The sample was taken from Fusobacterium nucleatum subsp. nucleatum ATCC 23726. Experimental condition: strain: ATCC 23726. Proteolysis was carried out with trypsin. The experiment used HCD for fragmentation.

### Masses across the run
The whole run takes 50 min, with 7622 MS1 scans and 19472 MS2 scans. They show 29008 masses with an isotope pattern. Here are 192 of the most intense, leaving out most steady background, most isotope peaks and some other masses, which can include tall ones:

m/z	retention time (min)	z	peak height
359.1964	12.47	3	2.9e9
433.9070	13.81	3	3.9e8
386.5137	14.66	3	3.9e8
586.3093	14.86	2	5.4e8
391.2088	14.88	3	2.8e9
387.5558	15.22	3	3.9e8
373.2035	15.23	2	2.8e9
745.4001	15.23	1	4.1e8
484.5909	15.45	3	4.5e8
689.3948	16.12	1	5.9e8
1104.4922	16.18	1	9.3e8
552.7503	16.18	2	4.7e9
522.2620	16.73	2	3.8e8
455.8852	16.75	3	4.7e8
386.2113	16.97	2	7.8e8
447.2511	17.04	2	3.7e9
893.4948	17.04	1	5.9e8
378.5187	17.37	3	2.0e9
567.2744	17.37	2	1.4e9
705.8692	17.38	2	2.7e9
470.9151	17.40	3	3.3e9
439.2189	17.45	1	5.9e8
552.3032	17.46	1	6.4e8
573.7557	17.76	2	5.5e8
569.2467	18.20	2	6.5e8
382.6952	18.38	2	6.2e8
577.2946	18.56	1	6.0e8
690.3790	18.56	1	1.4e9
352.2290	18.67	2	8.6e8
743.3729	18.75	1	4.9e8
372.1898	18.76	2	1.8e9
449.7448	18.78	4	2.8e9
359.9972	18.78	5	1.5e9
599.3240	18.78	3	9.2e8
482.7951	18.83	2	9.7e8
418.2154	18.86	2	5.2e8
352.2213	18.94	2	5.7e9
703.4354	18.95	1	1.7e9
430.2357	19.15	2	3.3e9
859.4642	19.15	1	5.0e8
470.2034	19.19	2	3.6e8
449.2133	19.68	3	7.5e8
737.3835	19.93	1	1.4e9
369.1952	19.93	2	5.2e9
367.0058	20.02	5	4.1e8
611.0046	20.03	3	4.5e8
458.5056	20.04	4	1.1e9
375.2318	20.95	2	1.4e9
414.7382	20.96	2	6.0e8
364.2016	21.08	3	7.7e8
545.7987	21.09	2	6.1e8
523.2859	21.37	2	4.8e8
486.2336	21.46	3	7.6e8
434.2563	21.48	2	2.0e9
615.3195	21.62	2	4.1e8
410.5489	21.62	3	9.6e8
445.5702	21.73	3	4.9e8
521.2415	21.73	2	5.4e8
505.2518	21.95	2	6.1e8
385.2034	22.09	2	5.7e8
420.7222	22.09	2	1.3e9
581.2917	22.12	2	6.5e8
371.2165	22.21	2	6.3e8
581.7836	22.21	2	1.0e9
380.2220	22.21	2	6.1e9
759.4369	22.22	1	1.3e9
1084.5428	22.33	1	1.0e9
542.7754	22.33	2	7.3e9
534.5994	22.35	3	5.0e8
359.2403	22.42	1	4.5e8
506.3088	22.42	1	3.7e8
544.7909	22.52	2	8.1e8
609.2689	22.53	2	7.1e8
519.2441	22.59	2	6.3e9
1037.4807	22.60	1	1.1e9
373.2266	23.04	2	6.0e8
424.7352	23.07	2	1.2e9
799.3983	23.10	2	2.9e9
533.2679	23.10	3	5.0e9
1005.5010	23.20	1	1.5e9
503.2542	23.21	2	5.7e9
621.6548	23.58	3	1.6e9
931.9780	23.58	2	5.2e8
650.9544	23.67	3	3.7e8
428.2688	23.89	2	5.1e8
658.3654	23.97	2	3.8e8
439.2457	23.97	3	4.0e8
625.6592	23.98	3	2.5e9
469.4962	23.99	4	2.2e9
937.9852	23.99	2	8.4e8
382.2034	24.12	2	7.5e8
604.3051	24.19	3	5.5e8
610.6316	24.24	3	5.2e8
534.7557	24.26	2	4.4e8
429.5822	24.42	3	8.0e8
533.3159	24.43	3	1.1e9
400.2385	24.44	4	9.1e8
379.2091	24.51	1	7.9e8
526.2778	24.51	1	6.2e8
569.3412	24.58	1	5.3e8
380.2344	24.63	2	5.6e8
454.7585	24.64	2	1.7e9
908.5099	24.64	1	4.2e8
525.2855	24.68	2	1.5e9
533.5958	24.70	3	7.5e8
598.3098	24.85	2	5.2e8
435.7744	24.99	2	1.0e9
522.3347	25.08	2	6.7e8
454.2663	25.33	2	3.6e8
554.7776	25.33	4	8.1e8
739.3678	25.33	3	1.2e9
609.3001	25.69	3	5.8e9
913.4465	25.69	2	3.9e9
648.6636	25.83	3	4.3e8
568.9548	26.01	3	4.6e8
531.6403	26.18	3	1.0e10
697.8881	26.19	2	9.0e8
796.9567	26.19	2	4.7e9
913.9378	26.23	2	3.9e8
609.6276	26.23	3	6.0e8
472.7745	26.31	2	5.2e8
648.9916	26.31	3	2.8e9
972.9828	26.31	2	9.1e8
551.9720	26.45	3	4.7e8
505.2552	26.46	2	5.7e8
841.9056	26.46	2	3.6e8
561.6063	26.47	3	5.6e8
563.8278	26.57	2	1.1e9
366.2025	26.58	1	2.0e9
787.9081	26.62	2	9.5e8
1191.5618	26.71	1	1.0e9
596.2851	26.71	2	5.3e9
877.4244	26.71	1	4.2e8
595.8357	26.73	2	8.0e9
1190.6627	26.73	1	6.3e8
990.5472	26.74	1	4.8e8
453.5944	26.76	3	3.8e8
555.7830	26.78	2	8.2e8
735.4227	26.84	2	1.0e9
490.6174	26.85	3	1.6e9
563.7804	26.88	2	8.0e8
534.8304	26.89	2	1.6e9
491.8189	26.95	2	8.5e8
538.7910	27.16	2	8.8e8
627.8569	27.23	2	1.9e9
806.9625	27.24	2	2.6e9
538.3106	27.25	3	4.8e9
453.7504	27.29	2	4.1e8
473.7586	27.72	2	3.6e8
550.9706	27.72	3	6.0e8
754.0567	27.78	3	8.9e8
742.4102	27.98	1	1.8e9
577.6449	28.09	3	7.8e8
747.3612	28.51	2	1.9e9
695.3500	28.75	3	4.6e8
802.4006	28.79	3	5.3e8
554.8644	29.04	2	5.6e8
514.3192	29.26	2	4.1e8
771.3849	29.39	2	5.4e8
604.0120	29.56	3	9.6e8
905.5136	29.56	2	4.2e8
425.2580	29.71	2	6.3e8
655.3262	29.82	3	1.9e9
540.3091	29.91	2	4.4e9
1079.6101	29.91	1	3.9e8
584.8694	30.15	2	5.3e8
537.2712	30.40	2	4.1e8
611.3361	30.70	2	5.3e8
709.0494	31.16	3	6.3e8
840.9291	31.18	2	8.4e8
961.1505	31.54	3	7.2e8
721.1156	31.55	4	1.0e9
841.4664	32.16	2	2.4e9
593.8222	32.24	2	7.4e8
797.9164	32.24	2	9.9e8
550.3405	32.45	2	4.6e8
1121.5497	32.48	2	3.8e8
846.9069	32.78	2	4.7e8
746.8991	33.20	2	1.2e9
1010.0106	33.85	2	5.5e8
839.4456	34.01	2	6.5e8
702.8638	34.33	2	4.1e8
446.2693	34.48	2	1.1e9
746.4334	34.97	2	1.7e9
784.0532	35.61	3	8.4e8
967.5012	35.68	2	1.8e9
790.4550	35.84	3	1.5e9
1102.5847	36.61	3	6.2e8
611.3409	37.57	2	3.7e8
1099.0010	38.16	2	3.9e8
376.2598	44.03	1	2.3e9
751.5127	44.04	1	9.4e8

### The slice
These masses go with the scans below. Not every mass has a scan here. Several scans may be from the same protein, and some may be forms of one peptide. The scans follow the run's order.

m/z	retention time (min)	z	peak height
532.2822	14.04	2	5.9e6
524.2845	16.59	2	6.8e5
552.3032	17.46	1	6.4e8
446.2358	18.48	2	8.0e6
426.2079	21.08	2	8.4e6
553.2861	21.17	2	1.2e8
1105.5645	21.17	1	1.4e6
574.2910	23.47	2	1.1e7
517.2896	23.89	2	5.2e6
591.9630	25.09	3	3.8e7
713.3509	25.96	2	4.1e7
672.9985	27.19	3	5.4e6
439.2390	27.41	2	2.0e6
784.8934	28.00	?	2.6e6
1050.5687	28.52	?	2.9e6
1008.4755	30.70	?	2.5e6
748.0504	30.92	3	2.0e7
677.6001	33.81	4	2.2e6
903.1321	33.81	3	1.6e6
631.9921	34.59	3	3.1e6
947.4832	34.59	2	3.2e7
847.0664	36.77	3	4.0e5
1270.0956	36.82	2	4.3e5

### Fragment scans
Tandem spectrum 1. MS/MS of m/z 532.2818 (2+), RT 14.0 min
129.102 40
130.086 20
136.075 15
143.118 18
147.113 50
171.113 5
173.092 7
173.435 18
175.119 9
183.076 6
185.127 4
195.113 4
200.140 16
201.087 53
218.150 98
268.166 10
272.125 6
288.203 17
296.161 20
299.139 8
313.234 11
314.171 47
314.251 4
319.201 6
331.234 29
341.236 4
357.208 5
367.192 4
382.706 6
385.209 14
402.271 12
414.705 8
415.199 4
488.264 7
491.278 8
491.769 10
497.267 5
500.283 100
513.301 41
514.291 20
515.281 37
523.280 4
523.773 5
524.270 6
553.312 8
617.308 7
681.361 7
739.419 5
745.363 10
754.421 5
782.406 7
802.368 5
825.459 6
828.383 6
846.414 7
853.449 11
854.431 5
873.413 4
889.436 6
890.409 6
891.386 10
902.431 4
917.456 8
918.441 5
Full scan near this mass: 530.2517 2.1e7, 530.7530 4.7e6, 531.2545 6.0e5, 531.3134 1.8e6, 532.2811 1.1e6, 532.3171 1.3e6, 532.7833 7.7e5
Assignment: RAIM(+15.99)EQTAK (confidence 99%)
Fragment assignments:
mz,ion
500.28,prec-CH4SO++
218.15,y_2
147.11,y_1
129.10,y_1-H2O
130.09,y_1-NH3
200.14,y_2-H2O
853.45,b_8-CH4SO
313.23,a_3
745.36,b_6
414.71,b_7-H2O++
917.46,b_8
553.31,b_5-CH4SO
846.41,b_7
617.31,b_5
488.26,b_4
319.20,y_3
889.44,y_8-H2O
524.27,prec-NH3++ isotope
523.77,prec-NH3++
415.20,b_7-NH3++
341.24,b_3
523.28,prec-H2O++

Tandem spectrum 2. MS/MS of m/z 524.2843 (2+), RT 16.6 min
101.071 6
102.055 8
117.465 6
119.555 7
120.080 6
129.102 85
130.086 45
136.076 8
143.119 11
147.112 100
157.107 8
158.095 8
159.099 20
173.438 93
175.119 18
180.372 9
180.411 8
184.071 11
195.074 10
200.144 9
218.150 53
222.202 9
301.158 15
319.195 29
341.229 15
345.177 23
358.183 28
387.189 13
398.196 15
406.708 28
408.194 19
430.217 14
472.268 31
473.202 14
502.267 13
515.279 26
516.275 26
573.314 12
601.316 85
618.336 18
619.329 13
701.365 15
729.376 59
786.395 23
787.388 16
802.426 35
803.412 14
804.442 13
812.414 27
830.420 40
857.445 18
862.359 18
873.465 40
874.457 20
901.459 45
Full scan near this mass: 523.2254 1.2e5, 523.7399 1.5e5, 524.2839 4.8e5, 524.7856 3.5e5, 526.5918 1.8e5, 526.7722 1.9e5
Relative to scan 1, the neutral mass is about 15.99 Da lighter. Recurring here: scan 1's b_3, y_1, y_2 and y_3. Moved by the same mass: scan 1's b_4 to 472.27, b_5 to 601.32, b_6 to 729.38, b_7 to 830.42, b_8 to 901.46.
Assignment: RAIMEQTAK (confidence 99%)
Fragment assignments:
mz,ion
147.11,y_1
129.10,y_1-H2O
601.32,b_5
729.38,b_6
218.15,y_2
130.09,y_1-NH3
901.46,b_8
873.47,y_8-H2O
830.42,b_7
802.43,y_7-H2O
472.27,b_4
319.20,y_3
406.71,b_7-H2O++
812.41,b_7-H2O
515.28,prec-H2O++
301.16,b_5++
341.23,b_3
803.41,y_7-NH3
573.31,a_5
102.06,immonium E
101.07,immonium Q

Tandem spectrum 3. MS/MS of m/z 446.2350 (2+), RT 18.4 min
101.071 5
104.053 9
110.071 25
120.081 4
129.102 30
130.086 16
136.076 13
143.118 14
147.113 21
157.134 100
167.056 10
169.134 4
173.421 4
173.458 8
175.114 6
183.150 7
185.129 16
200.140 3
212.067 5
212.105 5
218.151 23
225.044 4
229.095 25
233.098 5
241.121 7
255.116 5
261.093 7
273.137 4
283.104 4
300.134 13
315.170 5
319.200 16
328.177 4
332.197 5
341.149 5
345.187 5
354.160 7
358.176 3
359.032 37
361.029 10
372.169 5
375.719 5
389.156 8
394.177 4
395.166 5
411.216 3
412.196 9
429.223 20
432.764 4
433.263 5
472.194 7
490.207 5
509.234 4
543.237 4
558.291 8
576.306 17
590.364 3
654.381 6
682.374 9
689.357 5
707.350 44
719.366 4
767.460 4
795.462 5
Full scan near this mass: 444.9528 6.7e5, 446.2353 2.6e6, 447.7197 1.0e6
Relative to scan 2, the neutral mass is about 156.10 Da lighter. The peaks in common include scan 2's y_1, y_2 and y_3. Moved by the same mass: scan 2's b_3 to 185.13 (b_2 here).
Assignment: AIMEQTAK (confidence 98%)
Fragment assignments:
mz,ion
157.13,a_2
707.35,y_6
129.10,y_1-H2O
218.15,y_2
147.11,y_1
576.31,y_5
130.09,y_1-NH3
185.13,b_2
319.20,y_3
104.05,immonium M
558.29,y_5-H2O
101.07,immonium Q
200.14,y_2-H2O

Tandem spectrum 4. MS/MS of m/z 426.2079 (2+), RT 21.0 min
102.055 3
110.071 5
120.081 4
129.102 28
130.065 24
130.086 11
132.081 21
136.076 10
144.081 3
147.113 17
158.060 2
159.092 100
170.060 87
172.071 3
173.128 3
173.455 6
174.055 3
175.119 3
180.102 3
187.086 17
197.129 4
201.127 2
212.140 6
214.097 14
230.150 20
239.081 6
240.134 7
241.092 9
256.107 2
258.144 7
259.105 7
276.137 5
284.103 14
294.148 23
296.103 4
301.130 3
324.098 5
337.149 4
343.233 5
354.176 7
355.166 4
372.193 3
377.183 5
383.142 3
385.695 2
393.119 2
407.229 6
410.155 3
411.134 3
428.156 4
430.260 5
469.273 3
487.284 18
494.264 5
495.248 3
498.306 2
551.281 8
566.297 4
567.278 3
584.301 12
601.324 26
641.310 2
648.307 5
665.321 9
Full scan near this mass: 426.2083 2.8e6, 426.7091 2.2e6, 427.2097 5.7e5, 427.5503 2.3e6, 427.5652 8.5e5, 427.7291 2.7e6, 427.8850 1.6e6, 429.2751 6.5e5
Assignment: WNGSLM(+15.99)K (confidence 50%); or WNGSIM(+15.99)K (confidence 50%)
Leucine and isoleucine cannot be told apart here.
Fragment assignments, taking the likeliest candidate:
mz,ion
159.09,immonium W
129.10,y_1-H2O
294.15,y_2
230.15,y_2-CH4SO
487.28,y_5-CH4SO
147.11,y_1
284.10,b_2-NH3
130.09,y_1-NH3
665.32,y_6
241.09,int NGS-H2O
551.28,y_5
259.11,int NGS
240.13,int GSL-H2O
258.14,int GSL
407.23,y_3
343.23,y_3-CH4SO
276.14,y_2-H2O
494.26,y_4
648.31,y_6-NH3
428.16,b_4-NH3
301.13,b_2

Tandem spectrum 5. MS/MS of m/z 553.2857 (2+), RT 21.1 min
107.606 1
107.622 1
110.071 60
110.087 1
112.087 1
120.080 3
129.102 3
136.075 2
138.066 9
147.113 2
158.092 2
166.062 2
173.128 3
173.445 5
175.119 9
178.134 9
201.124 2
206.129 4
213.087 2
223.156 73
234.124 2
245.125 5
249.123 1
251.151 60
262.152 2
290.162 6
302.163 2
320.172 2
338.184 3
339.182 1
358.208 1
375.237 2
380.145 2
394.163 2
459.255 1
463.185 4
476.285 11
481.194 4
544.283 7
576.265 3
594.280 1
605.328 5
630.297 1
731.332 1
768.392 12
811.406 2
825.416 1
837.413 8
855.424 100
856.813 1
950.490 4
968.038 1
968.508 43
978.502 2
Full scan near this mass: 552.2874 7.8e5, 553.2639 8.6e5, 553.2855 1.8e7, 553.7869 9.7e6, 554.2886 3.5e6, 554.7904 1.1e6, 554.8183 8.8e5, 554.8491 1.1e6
Assignment: HLSYETISR (confidence 99%)
Fragment assignments:
mz,ion
855.42,y_7
223.16,a_2
110.07,immonium H
251.15,b_2
968.51,y_8
768.39,y_6
476.29,y_4
175.12,y_1
837.41,y_7-H2O
544.28,prec-H2O++
605.33,y_5
245.13,y_2-NH3
950.49,y_8-H2O
481.19,int SYET
338.18,b_3
173.13,int LS-CO
136.08,immonium Y
262.15,y_2
320.17,b_3-H2O
375.24,y_3
380.15,int SYE
158.09,y_1-NH3
201.12,int LS
394.16,int YET
459.26,y_4-NH3
112.09,immonium R-NH3
358.21,y_3-NH3
731.33,b_6

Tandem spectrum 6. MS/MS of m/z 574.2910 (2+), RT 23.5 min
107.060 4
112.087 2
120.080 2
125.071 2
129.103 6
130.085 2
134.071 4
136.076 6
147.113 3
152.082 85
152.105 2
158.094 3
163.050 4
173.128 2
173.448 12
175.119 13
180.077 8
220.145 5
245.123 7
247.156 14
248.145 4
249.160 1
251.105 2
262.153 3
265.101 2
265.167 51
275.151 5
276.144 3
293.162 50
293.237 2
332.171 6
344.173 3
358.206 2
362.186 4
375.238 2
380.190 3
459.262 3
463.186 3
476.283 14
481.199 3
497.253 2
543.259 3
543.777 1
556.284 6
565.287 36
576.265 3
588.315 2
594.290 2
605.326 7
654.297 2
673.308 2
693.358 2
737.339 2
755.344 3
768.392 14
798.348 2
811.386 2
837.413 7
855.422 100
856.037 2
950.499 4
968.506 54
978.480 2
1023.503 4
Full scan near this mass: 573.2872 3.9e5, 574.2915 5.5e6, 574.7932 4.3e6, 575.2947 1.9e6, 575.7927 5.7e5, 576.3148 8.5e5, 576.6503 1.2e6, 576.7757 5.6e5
Relative to scan 5, the neutral mass is about 42.01 Da heavier. Shared peaks include scan 5's y_1, y_2, y_3, y_4, y_5, y_6, y_7 and y_8. Moved by the same mass: scan 5's b_2 to 293.16, b_3 to 380.19.
Assignment: (+42.01)-HLSYETISR (confidence 85%); or anything else (confidence 15%)
Fragment assignments:
mz,ion
855.42,y_7
152.08,a_1
968.51,y_8
265.17,a_2
293.16,b_2
565.29,prec-H2O++
476.28,y_4
768.39,y_6
175.12,y_1
180.08,b_1
245.12,y_2-NH3
605.33,y_5
837.41,y_7-H2O
136.08,immonium Y
275.15,b_2-H2O
950.50,y_8-H2O
362.19,b_3-H2O
262.15,y_2
755.34,b_6-H2O
543.26,b_4
158.09,y_1-NH3
380.19,b_3
459.26,y_4-NH3
358.21,y_3-NH3
654.30,b_5-H2O
251.11,int SY
375.24,y_3
112.09,immonium R-NH3

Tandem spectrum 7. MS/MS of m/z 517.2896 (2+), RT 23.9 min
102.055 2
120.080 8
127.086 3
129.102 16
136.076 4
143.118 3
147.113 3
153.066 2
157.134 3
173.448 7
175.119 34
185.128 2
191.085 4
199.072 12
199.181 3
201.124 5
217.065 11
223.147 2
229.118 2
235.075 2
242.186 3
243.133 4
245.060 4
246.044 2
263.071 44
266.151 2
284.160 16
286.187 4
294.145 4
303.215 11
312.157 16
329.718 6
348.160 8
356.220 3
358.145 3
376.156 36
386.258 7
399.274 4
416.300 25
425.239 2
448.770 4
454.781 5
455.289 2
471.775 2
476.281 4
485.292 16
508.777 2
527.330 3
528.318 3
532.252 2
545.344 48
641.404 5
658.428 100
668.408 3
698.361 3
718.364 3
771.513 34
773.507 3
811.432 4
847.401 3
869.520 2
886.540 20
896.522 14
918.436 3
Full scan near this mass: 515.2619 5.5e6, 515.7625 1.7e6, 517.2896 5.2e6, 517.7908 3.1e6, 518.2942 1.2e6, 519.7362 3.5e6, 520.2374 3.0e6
Assignment: M(+15.99)DILEIKR (confidence 99%)
Fragment assignments:
mz,ion
658.43,y_5
545.34,y_4
263.07,b_2
376.16,b_3
175.12,y_1
771.51,y_6
416.30,y_3
886.54,y_7
485.29,prec-CH4SO++
312.16,b_3-CH4SO
199.07,b_2-CH4SO
303.22,y_2
348.16,a_3
386.26,y_6++
329.72,y_5++
201.12,int DI-CO
641.40,y_5-NH3
245.06,b_2-H2O
286.19,y_2-NH3
243.13,int LE
399.27,y_3-NH3
242.19,int IK
358.15,b_3-H2O
527.33,y_4-H2O
528.32,y_4-NH3
356.22,int ILE
235.08,a_2
425.24,b_4-CH4SO
869.52,y_7-NH3
508.78,prec-NH3++
229.12,int DI
102.06,immonium E

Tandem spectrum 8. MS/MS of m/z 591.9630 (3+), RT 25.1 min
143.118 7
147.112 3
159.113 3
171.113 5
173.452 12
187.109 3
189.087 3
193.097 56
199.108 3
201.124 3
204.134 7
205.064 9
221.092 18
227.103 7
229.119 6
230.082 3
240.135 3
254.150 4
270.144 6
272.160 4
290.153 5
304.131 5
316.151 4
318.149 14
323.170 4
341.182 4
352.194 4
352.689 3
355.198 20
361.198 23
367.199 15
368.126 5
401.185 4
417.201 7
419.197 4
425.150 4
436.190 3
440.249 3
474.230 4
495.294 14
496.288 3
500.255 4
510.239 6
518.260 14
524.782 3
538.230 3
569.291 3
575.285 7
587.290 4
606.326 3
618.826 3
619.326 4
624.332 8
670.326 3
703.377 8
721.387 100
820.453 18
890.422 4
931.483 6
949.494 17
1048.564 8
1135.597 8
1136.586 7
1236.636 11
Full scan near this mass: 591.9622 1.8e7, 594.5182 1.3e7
Assignment: GYM(+15.99)GITSVEVPEKYGK (confidence 99%)
Fragment assignments:
mz,ion
721.39,y_6
193.10,a_2
361.20,y_6++
355.20,int PEK
820.45,y_7
221.09,b_2
949.49,y_8
367.20,y_3
318.15,int M(+15.99)GI
495.29,y_4
518.26,int PEKY
1236.64,y_11
205.06,int M(+15.99)G
703.38,y_6-H2O
1048.56,y_9
1135.60,y_10
624.33,y_5
227.10,int PE
204.13,y_2
143.12,int GI-CO
575.29,b_6-CH4SO
229.12,int VE
510.24,a_5
931.48,y_8-H2O
171.11,int GI
368.13,b_3
419.20,int M(+15.99)GIT
254.15,int GIT-H2O
619.33,y_11++ isotope
890.42,b_9-CH4SO
316.15,int SVE
425.15,b_4
352.19,y_6-H2O++
272.16,int GIT
474.23,b_5-CH4SO
201.12,int VE-CO
199.11,int PE-CO
618.83,y_11++
187.11,y_2-NH3
189.09,int TS
147.11,y_1
538.23,b_5
352.69,y_6-NH3++
606.33,y_5-H2O
524.78,y_9++

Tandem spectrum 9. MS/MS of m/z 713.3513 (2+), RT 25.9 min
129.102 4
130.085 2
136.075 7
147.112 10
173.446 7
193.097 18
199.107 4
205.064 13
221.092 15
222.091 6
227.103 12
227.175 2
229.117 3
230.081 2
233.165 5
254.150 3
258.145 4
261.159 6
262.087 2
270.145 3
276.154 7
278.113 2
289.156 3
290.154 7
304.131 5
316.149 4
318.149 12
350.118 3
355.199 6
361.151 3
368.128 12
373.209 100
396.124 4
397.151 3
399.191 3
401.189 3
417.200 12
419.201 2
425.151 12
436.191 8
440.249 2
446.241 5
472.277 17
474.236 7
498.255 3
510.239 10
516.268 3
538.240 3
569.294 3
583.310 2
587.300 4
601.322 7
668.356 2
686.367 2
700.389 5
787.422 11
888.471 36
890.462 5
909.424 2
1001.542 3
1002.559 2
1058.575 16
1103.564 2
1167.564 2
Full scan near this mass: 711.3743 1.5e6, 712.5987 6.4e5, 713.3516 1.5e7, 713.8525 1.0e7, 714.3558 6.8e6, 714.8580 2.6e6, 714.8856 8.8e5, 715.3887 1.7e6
Compared with scan 8, the neutral mass is about 348.18 Da lighter. The peaks in common include scan 8's b_2, b_3, b_4, b_5 and y_1. Shifted by that mass: that scan's y_5 to 276.15 (y_2 here), y_6 to 373.21 (y_3 here), y_7 to 472.28 (y_4 here), y_8 to 601.32 (y_5 here), y_9 to 700.39 (y_6 here).
Assignment: GYM(+15.99)GITSVEVPEK (confidence 99%)
Fragment assignments:
mz,ion
373.21,y_3
888.47,y_8
193.10,a_2
472.28,y_4
1058.58,y_10
221.09,b_2
205.06,int M(+15.99)G
368.13,b_3
417.20,int TSVE
227.10,int PE
425.15,b_4
318.15,int M(+15.99)GI
787.42,y_7
510.24,a_5
147.11,y_1
601.32,y_5
136.08,immonium Y
474.24,b_5-CH4SO
276.15,y_2
355.20,y_3-H2O
304.13,b_3-CH4SO
700.39,y_6
129.10,y_1-H2O
199.11,int PE-CO
258.15,y_2-H2O
316.15,int SVE
1001.54,y_9
538.24,b_5
361.15,b_4-CH4SO
229.12,int VE
350.12,b_3-H2O
130.09,y_1-NH3
583.31,y_5-H2O

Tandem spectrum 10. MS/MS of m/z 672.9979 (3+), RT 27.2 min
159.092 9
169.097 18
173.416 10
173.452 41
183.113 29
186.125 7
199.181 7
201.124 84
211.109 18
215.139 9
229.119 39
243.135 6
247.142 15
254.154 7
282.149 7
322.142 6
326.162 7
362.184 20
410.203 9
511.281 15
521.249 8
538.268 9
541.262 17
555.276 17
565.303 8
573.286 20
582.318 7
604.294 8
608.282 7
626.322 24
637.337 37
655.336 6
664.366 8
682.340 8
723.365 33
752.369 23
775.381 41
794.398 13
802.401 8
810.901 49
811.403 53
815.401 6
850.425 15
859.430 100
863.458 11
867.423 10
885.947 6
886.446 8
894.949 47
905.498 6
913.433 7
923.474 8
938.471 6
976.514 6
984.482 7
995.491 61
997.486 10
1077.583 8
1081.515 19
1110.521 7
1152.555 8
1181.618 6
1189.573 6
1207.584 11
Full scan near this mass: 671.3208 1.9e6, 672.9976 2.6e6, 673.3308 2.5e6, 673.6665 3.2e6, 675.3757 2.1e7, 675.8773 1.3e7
Assignment: unidentified

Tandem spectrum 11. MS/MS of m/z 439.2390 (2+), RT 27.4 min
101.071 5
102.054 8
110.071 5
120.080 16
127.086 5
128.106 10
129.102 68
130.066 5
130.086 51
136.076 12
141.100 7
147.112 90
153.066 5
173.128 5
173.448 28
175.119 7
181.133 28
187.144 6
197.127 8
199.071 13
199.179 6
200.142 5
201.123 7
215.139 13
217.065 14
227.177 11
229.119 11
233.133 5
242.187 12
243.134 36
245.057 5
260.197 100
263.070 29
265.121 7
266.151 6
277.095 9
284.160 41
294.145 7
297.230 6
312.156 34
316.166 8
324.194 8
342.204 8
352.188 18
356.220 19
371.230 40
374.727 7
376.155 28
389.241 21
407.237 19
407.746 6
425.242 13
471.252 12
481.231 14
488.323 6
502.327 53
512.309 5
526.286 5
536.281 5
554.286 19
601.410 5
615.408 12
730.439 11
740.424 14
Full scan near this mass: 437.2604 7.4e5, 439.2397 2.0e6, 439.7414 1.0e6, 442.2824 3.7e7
Relative to scan 7, this peptide measures about 156.10 Da lighter. The peaks in common include scan 7's b_2 and b_3. Shifted by that mass: that scan's y_2 to 147.11 (y_1 here), y_3 to 260.20 (y_2 here), y_4 to 389.24 (y_3 here), y_5 to 502.33 (y_4 here), y_6 to 615.41 (y_5 here).
Assignment: M(+15.99)DILEIK (confidence 99%)
Fragment assignments:
mz,ion
260.20,y_2
147.11,y_1
129.10,y_1-H2O
502.33,y_4
130.09,y_1-NH3
371.23,y_3-H2O
243.13,int LE
312.16,b_3-CH4SO
263.07,b_2
376.16,b_3
389.24,y_3
554.29,b_5-CH4SO
356.22,int ILE
199.07,b_2-CH4SO
425.24,b_4-CH4SO
215.14,int LE-CO
615.41,y_5
242.19,y_2-H2O
229.12,int DI
227.18,int IL
730.44,y_6
342.20,int DIL
102.05,immonium E
201.12,int DI-CO
199.18,int IL-CO
245.06,b_2-H2O

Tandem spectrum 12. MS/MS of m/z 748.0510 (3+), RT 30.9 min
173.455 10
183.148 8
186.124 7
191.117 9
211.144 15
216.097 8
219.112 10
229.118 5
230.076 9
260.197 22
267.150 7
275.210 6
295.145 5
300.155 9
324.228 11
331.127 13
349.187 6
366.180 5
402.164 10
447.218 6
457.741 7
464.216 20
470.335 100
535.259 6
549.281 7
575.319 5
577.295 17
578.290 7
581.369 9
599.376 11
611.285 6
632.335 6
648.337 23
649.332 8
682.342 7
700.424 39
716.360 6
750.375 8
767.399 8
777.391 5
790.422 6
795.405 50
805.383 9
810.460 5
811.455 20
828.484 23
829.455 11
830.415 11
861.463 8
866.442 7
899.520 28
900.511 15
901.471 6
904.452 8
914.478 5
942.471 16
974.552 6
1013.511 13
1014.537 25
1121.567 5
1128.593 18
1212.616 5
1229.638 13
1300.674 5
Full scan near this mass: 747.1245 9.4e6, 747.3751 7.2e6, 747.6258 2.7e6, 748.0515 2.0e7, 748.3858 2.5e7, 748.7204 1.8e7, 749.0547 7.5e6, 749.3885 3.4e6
Assignment: YGKDIAFFATNDAQTEPLLK (confidence 85%); or YGKDIAFFATNDAQTEPLIK (confidence 15%)
Leucine and isoleucine cannot be told apart here.
Fragment assignments, taking the likeliest candidate:
mz,ion
470.34,y_4
795.41,b_7
700.42,y_6
899.52,y_8
648.34,b_6
828.48,y_7
260.20,y_2
811.46,y_7-NH3
464.22,b_4
1128.59,y_10
577.30,b_5
942.47,b_8
211.14,int PL
1013.51,b_9
1229.64,y_11
331.13,int TND
324.23,int PLL
599.38,y_5
219.11,int AF
402.16,int ATND
581.37,y_5-H2O
191.12,int AF-CO
300.16,int DIA
230.08,int ND
216.10,int TN
183.15,int PL-CO
267.15,int FF-CO
186.12,int GK
349.19,b_3
777.39,b_7-H2O
1212.62,y_11-NH3
295.15,int FF
366.18,int AFF
914.48,a_8
1121.57,prec++
1300.67,y_12
229.12,int DI

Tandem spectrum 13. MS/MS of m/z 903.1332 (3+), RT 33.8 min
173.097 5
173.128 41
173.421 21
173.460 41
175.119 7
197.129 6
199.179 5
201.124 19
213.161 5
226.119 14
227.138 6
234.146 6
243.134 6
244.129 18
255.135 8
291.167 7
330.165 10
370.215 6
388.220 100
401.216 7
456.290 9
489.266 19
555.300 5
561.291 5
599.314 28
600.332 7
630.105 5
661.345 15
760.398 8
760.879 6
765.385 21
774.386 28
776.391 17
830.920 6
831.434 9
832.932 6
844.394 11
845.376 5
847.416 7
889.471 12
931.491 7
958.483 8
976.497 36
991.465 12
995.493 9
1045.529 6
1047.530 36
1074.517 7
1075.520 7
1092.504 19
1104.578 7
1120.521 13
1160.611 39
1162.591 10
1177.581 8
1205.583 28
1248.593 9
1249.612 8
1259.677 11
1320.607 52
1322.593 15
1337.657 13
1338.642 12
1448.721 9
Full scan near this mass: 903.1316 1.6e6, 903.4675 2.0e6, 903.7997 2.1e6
Assignment: SIEAGDRDFTLDKVLASLDTATPGSK (confidence 99%)
Fragment assignments:
mz,ion
388.22,y_4
1320.61,b_12
173.13,a_2
1160.61,y_12
1047.53,y_11
976.50,y_10
1205.58,b_11
774.39,b_14++
765.39,b_14-H2O++
489.27,y_5
201.12,b_2
1092.50,b_10
244.13,int DK
776.39,y_8
661.35,y_7
991.47,b_9
889.47,y_9
1259.68,y_13
844.39,b_8
330.17,b_3
1448.72,b_13
958.48,y_10-H2O
1177.58,a_11
291.17,y_3
234.15,y_2
370.22,y_4-H2O
830.92,b_15++
243.13,int IE
213.16,int VL

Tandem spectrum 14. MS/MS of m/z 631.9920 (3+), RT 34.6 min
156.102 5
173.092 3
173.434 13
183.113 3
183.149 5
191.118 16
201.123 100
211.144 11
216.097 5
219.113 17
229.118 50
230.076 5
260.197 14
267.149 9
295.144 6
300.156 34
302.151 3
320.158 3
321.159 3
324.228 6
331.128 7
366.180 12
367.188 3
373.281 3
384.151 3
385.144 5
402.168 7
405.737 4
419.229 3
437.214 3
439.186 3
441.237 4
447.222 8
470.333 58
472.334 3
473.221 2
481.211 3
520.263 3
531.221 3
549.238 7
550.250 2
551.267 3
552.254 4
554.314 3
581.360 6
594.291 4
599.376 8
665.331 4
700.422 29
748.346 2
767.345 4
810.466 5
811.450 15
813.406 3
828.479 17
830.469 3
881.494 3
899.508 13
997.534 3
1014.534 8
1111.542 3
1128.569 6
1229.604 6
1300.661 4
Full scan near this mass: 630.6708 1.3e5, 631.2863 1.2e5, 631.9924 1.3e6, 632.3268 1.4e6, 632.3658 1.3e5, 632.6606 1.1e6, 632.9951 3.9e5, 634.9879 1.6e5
Against scan 12, the neutral mass is about 348.18 Da lighter. Recurring here: scan 12's y_2, y_4, y_5, y_6, y_7, y_8, y_10 and y_12. Shifted by that mass: scan 12's b_5 to 229.12 (b_2 here), b_6 to 300.16 (b_3 here), b_7 to 447.22 (b_4 here), b_8 to 594.29 (b_5 here), b_9 to 665.33 (b_6 here).
Assignment: DIAFFATNDAQTEPLLK (confidence 85%); or DIAFFATNDAQTEPLIK (confidence 15%)
Leucine and isoleucine cannot be told apart here.
Fragment assignments, taking the likeliest candidate:
mz,ion
201.12,a_2
470.33,y_4
229.12,b_2
300.16,b_3
700.42,y_6
828.48,y_7
219.11,int AF
191.12,int AF-CO
811.45,y_7-NH3
260.20,y_2
899.51,y_8
366.18,int AFF
211.14,int PL
267.15,int FF-CO
1014.53,y_9
599.38,y_5
447.22,b_4
295.14,int FF
324.23,int PLL
1128.57,y_10
581.36,y_5-H2O
810.47,y_7-H2O
183.15,int PL-CO
230.08,int ND
216.10,int TN
665.33,b_6
405.74,y_7-H2O++
1300.66,y_12
441.24,int TEPL
594.29,b_5
997.53,y_9-NH3
302.15,int FAT-H2O
373.28,y_3
437.21,int AFFA
419.23,a_4
320.16,int FAT
1111.54,y_10-NH3
173.09,int AT
881.49,y_8-H2O

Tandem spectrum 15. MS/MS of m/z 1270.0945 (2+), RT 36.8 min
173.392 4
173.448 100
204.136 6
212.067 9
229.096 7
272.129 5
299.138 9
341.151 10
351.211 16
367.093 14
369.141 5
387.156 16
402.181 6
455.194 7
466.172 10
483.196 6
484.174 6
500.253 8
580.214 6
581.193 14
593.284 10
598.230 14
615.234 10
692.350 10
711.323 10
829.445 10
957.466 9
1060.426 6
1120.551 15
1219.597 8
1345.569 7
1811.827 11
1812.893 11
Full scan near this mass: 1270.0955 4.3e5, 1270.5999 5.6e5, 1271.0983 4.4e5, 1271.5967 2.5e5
Assignment: NNN(+0.98)GVDIPNSFFVYQDTYVFGK (confidence 85%); or anything else (confidence 15%)
Fragment assignments:
mz,ion
1120.55,y_9
615.23,b_6
212.07,b_2-NH3
957.47,y_8
1219.60,y_10
229.10,b_2
204.14,y_2

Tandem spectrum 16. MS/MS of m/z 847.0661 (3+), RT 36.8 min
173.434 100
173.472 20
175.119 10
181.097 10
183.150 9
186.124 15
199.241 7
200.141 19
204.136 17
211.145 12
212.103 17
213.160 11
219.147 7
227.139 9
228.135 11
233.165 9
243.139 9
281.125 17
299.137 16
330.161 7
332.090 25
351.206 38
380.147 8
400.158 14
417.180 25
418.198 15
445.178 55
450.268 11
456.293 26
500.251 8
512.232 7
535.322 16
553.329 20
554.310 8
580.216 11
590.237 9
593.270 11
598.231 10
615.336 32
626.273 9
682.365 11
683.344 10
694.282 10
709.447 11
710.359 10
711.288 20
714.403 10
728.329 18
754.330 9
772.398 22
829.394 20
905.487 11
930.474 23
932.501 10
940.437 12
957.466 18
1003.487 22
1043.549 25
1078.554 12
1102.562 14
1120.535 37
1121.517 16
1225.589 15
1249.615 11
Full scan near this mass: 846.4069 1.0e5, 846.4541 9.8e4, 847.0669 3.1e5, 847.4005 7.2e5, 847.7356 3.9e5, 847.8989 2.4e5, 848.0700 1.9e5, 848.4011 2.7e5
The same neutral mass as scan 15, in a different charge state and at about the same time. Shared peaks include that scan's y_2, y_8 and y_9.
Assignment: NNN(+0.98)GVDIPNSFFVYQDTYVFGK (confidence 55%); or NN(+0.98)NGVDIPNSFFVYQDTYVFGK (confidence 15%); or N(+0.98)NNGVDIPNSFFVYQDTYVFGK (confidence 10%); or NNNGVDIPN(+0.98)SFFVYQDTYVFGK (confidence 5%); or anything else (confidence 15%)
Fragment assignments, taking the likeliest candidate:
mz,ion
351.21,y_3
1120.54,y_9
711.29,b_7-NH3
829.39,y_7
728.33,b_7
957.47,y_8
204.14,y_2
186.12,y_2-H2O
940.44,y_8-NH3
450.27,y_4

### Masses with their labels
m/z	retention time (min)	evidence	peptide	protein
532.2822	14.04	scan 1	RAIM(+15.99)EQTAK	Lipoprotein (Q8RHU4)
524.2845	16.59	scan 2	RAIMEQTAK	Lipoprotein (Q8RHU4)
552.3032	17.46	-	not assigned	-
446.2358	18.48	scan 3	AIMEQTAK	Lipoprotein (Q8RHU4)
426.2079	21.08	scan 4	WNGSLM(+15.99)K (I or L uncertain)	Lipoprotein (Q8RHU4)
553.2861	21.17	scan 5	HLSYETISR	Lipoprotein (Q8RHU4)
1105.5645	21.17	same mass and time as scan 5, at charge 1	HLSYETISR	Lipoprotein (Q8RHU4)
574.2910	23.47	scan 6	(+42.01)-HLSYETISR	Lipoprotein (Q8RHU4)
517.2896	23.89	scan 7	M(+15.99)DILEIKR	prfB
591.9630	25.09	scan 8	GYM(+15.99)GITSVEVPEKYGK	Lipoprotein (Q8RHU4)
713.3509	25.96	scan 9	GYM(+15.99)GITSVEVPEK	Lipoprotein (Q8RHU4)
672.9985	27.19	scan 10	not assigned	-
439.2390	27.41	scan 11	M(+15.99)DILEIK	prfB
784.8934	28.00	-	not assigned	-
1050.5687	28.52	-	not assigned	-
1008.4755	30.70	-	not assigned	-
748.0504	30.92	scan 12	YGKDIAFFATNDAQTEPLLK	Lipoprotein (Q8RHU4)
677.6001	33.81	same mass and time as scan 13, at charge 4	SIEAGDRDFTLDKVLASLDTATPGSK	Lipoprotein (Q8RHU4)
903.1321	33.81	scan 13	SIEAGDRDFTLDKVLASLDTATPGSK	Lipoprotein (Q8RHU4)
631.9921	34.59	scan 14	DIAFFATNDAQTEPLLK	Lipoprotein (Q8RHU4)
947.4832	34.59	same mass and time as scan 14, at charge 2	DIAFFATNDAQTEPLLK	Lipoprotein (Q8RHU4)
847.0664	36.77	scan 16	NNN(+0.98)GVDIPNSFFVYQDTYVFGK (uncertain)	Lipoprotein (Q8RHU4)
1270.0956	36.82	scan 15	NNN(+0.98)GVDIPNSFFVYQDTYVFGK	Lipoprotein (Q8RHU4)

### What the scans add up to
- Scans 1, 2, 3, 4, 5, 6, 8, 9, 12, 13, 14, 15 and 16: 10 peptides of Lipoprotein (FN1899, Q8RHU4). These scans cover residues 189-197, 199-207, 245-264 and 343-413 of its 416 residues.
- Scans 7 and 11: 2 peptides of Peptide chain release factor 2 (prfB, A0AAX3MCE1). These scans cover residues 1-8 of its 366 residues.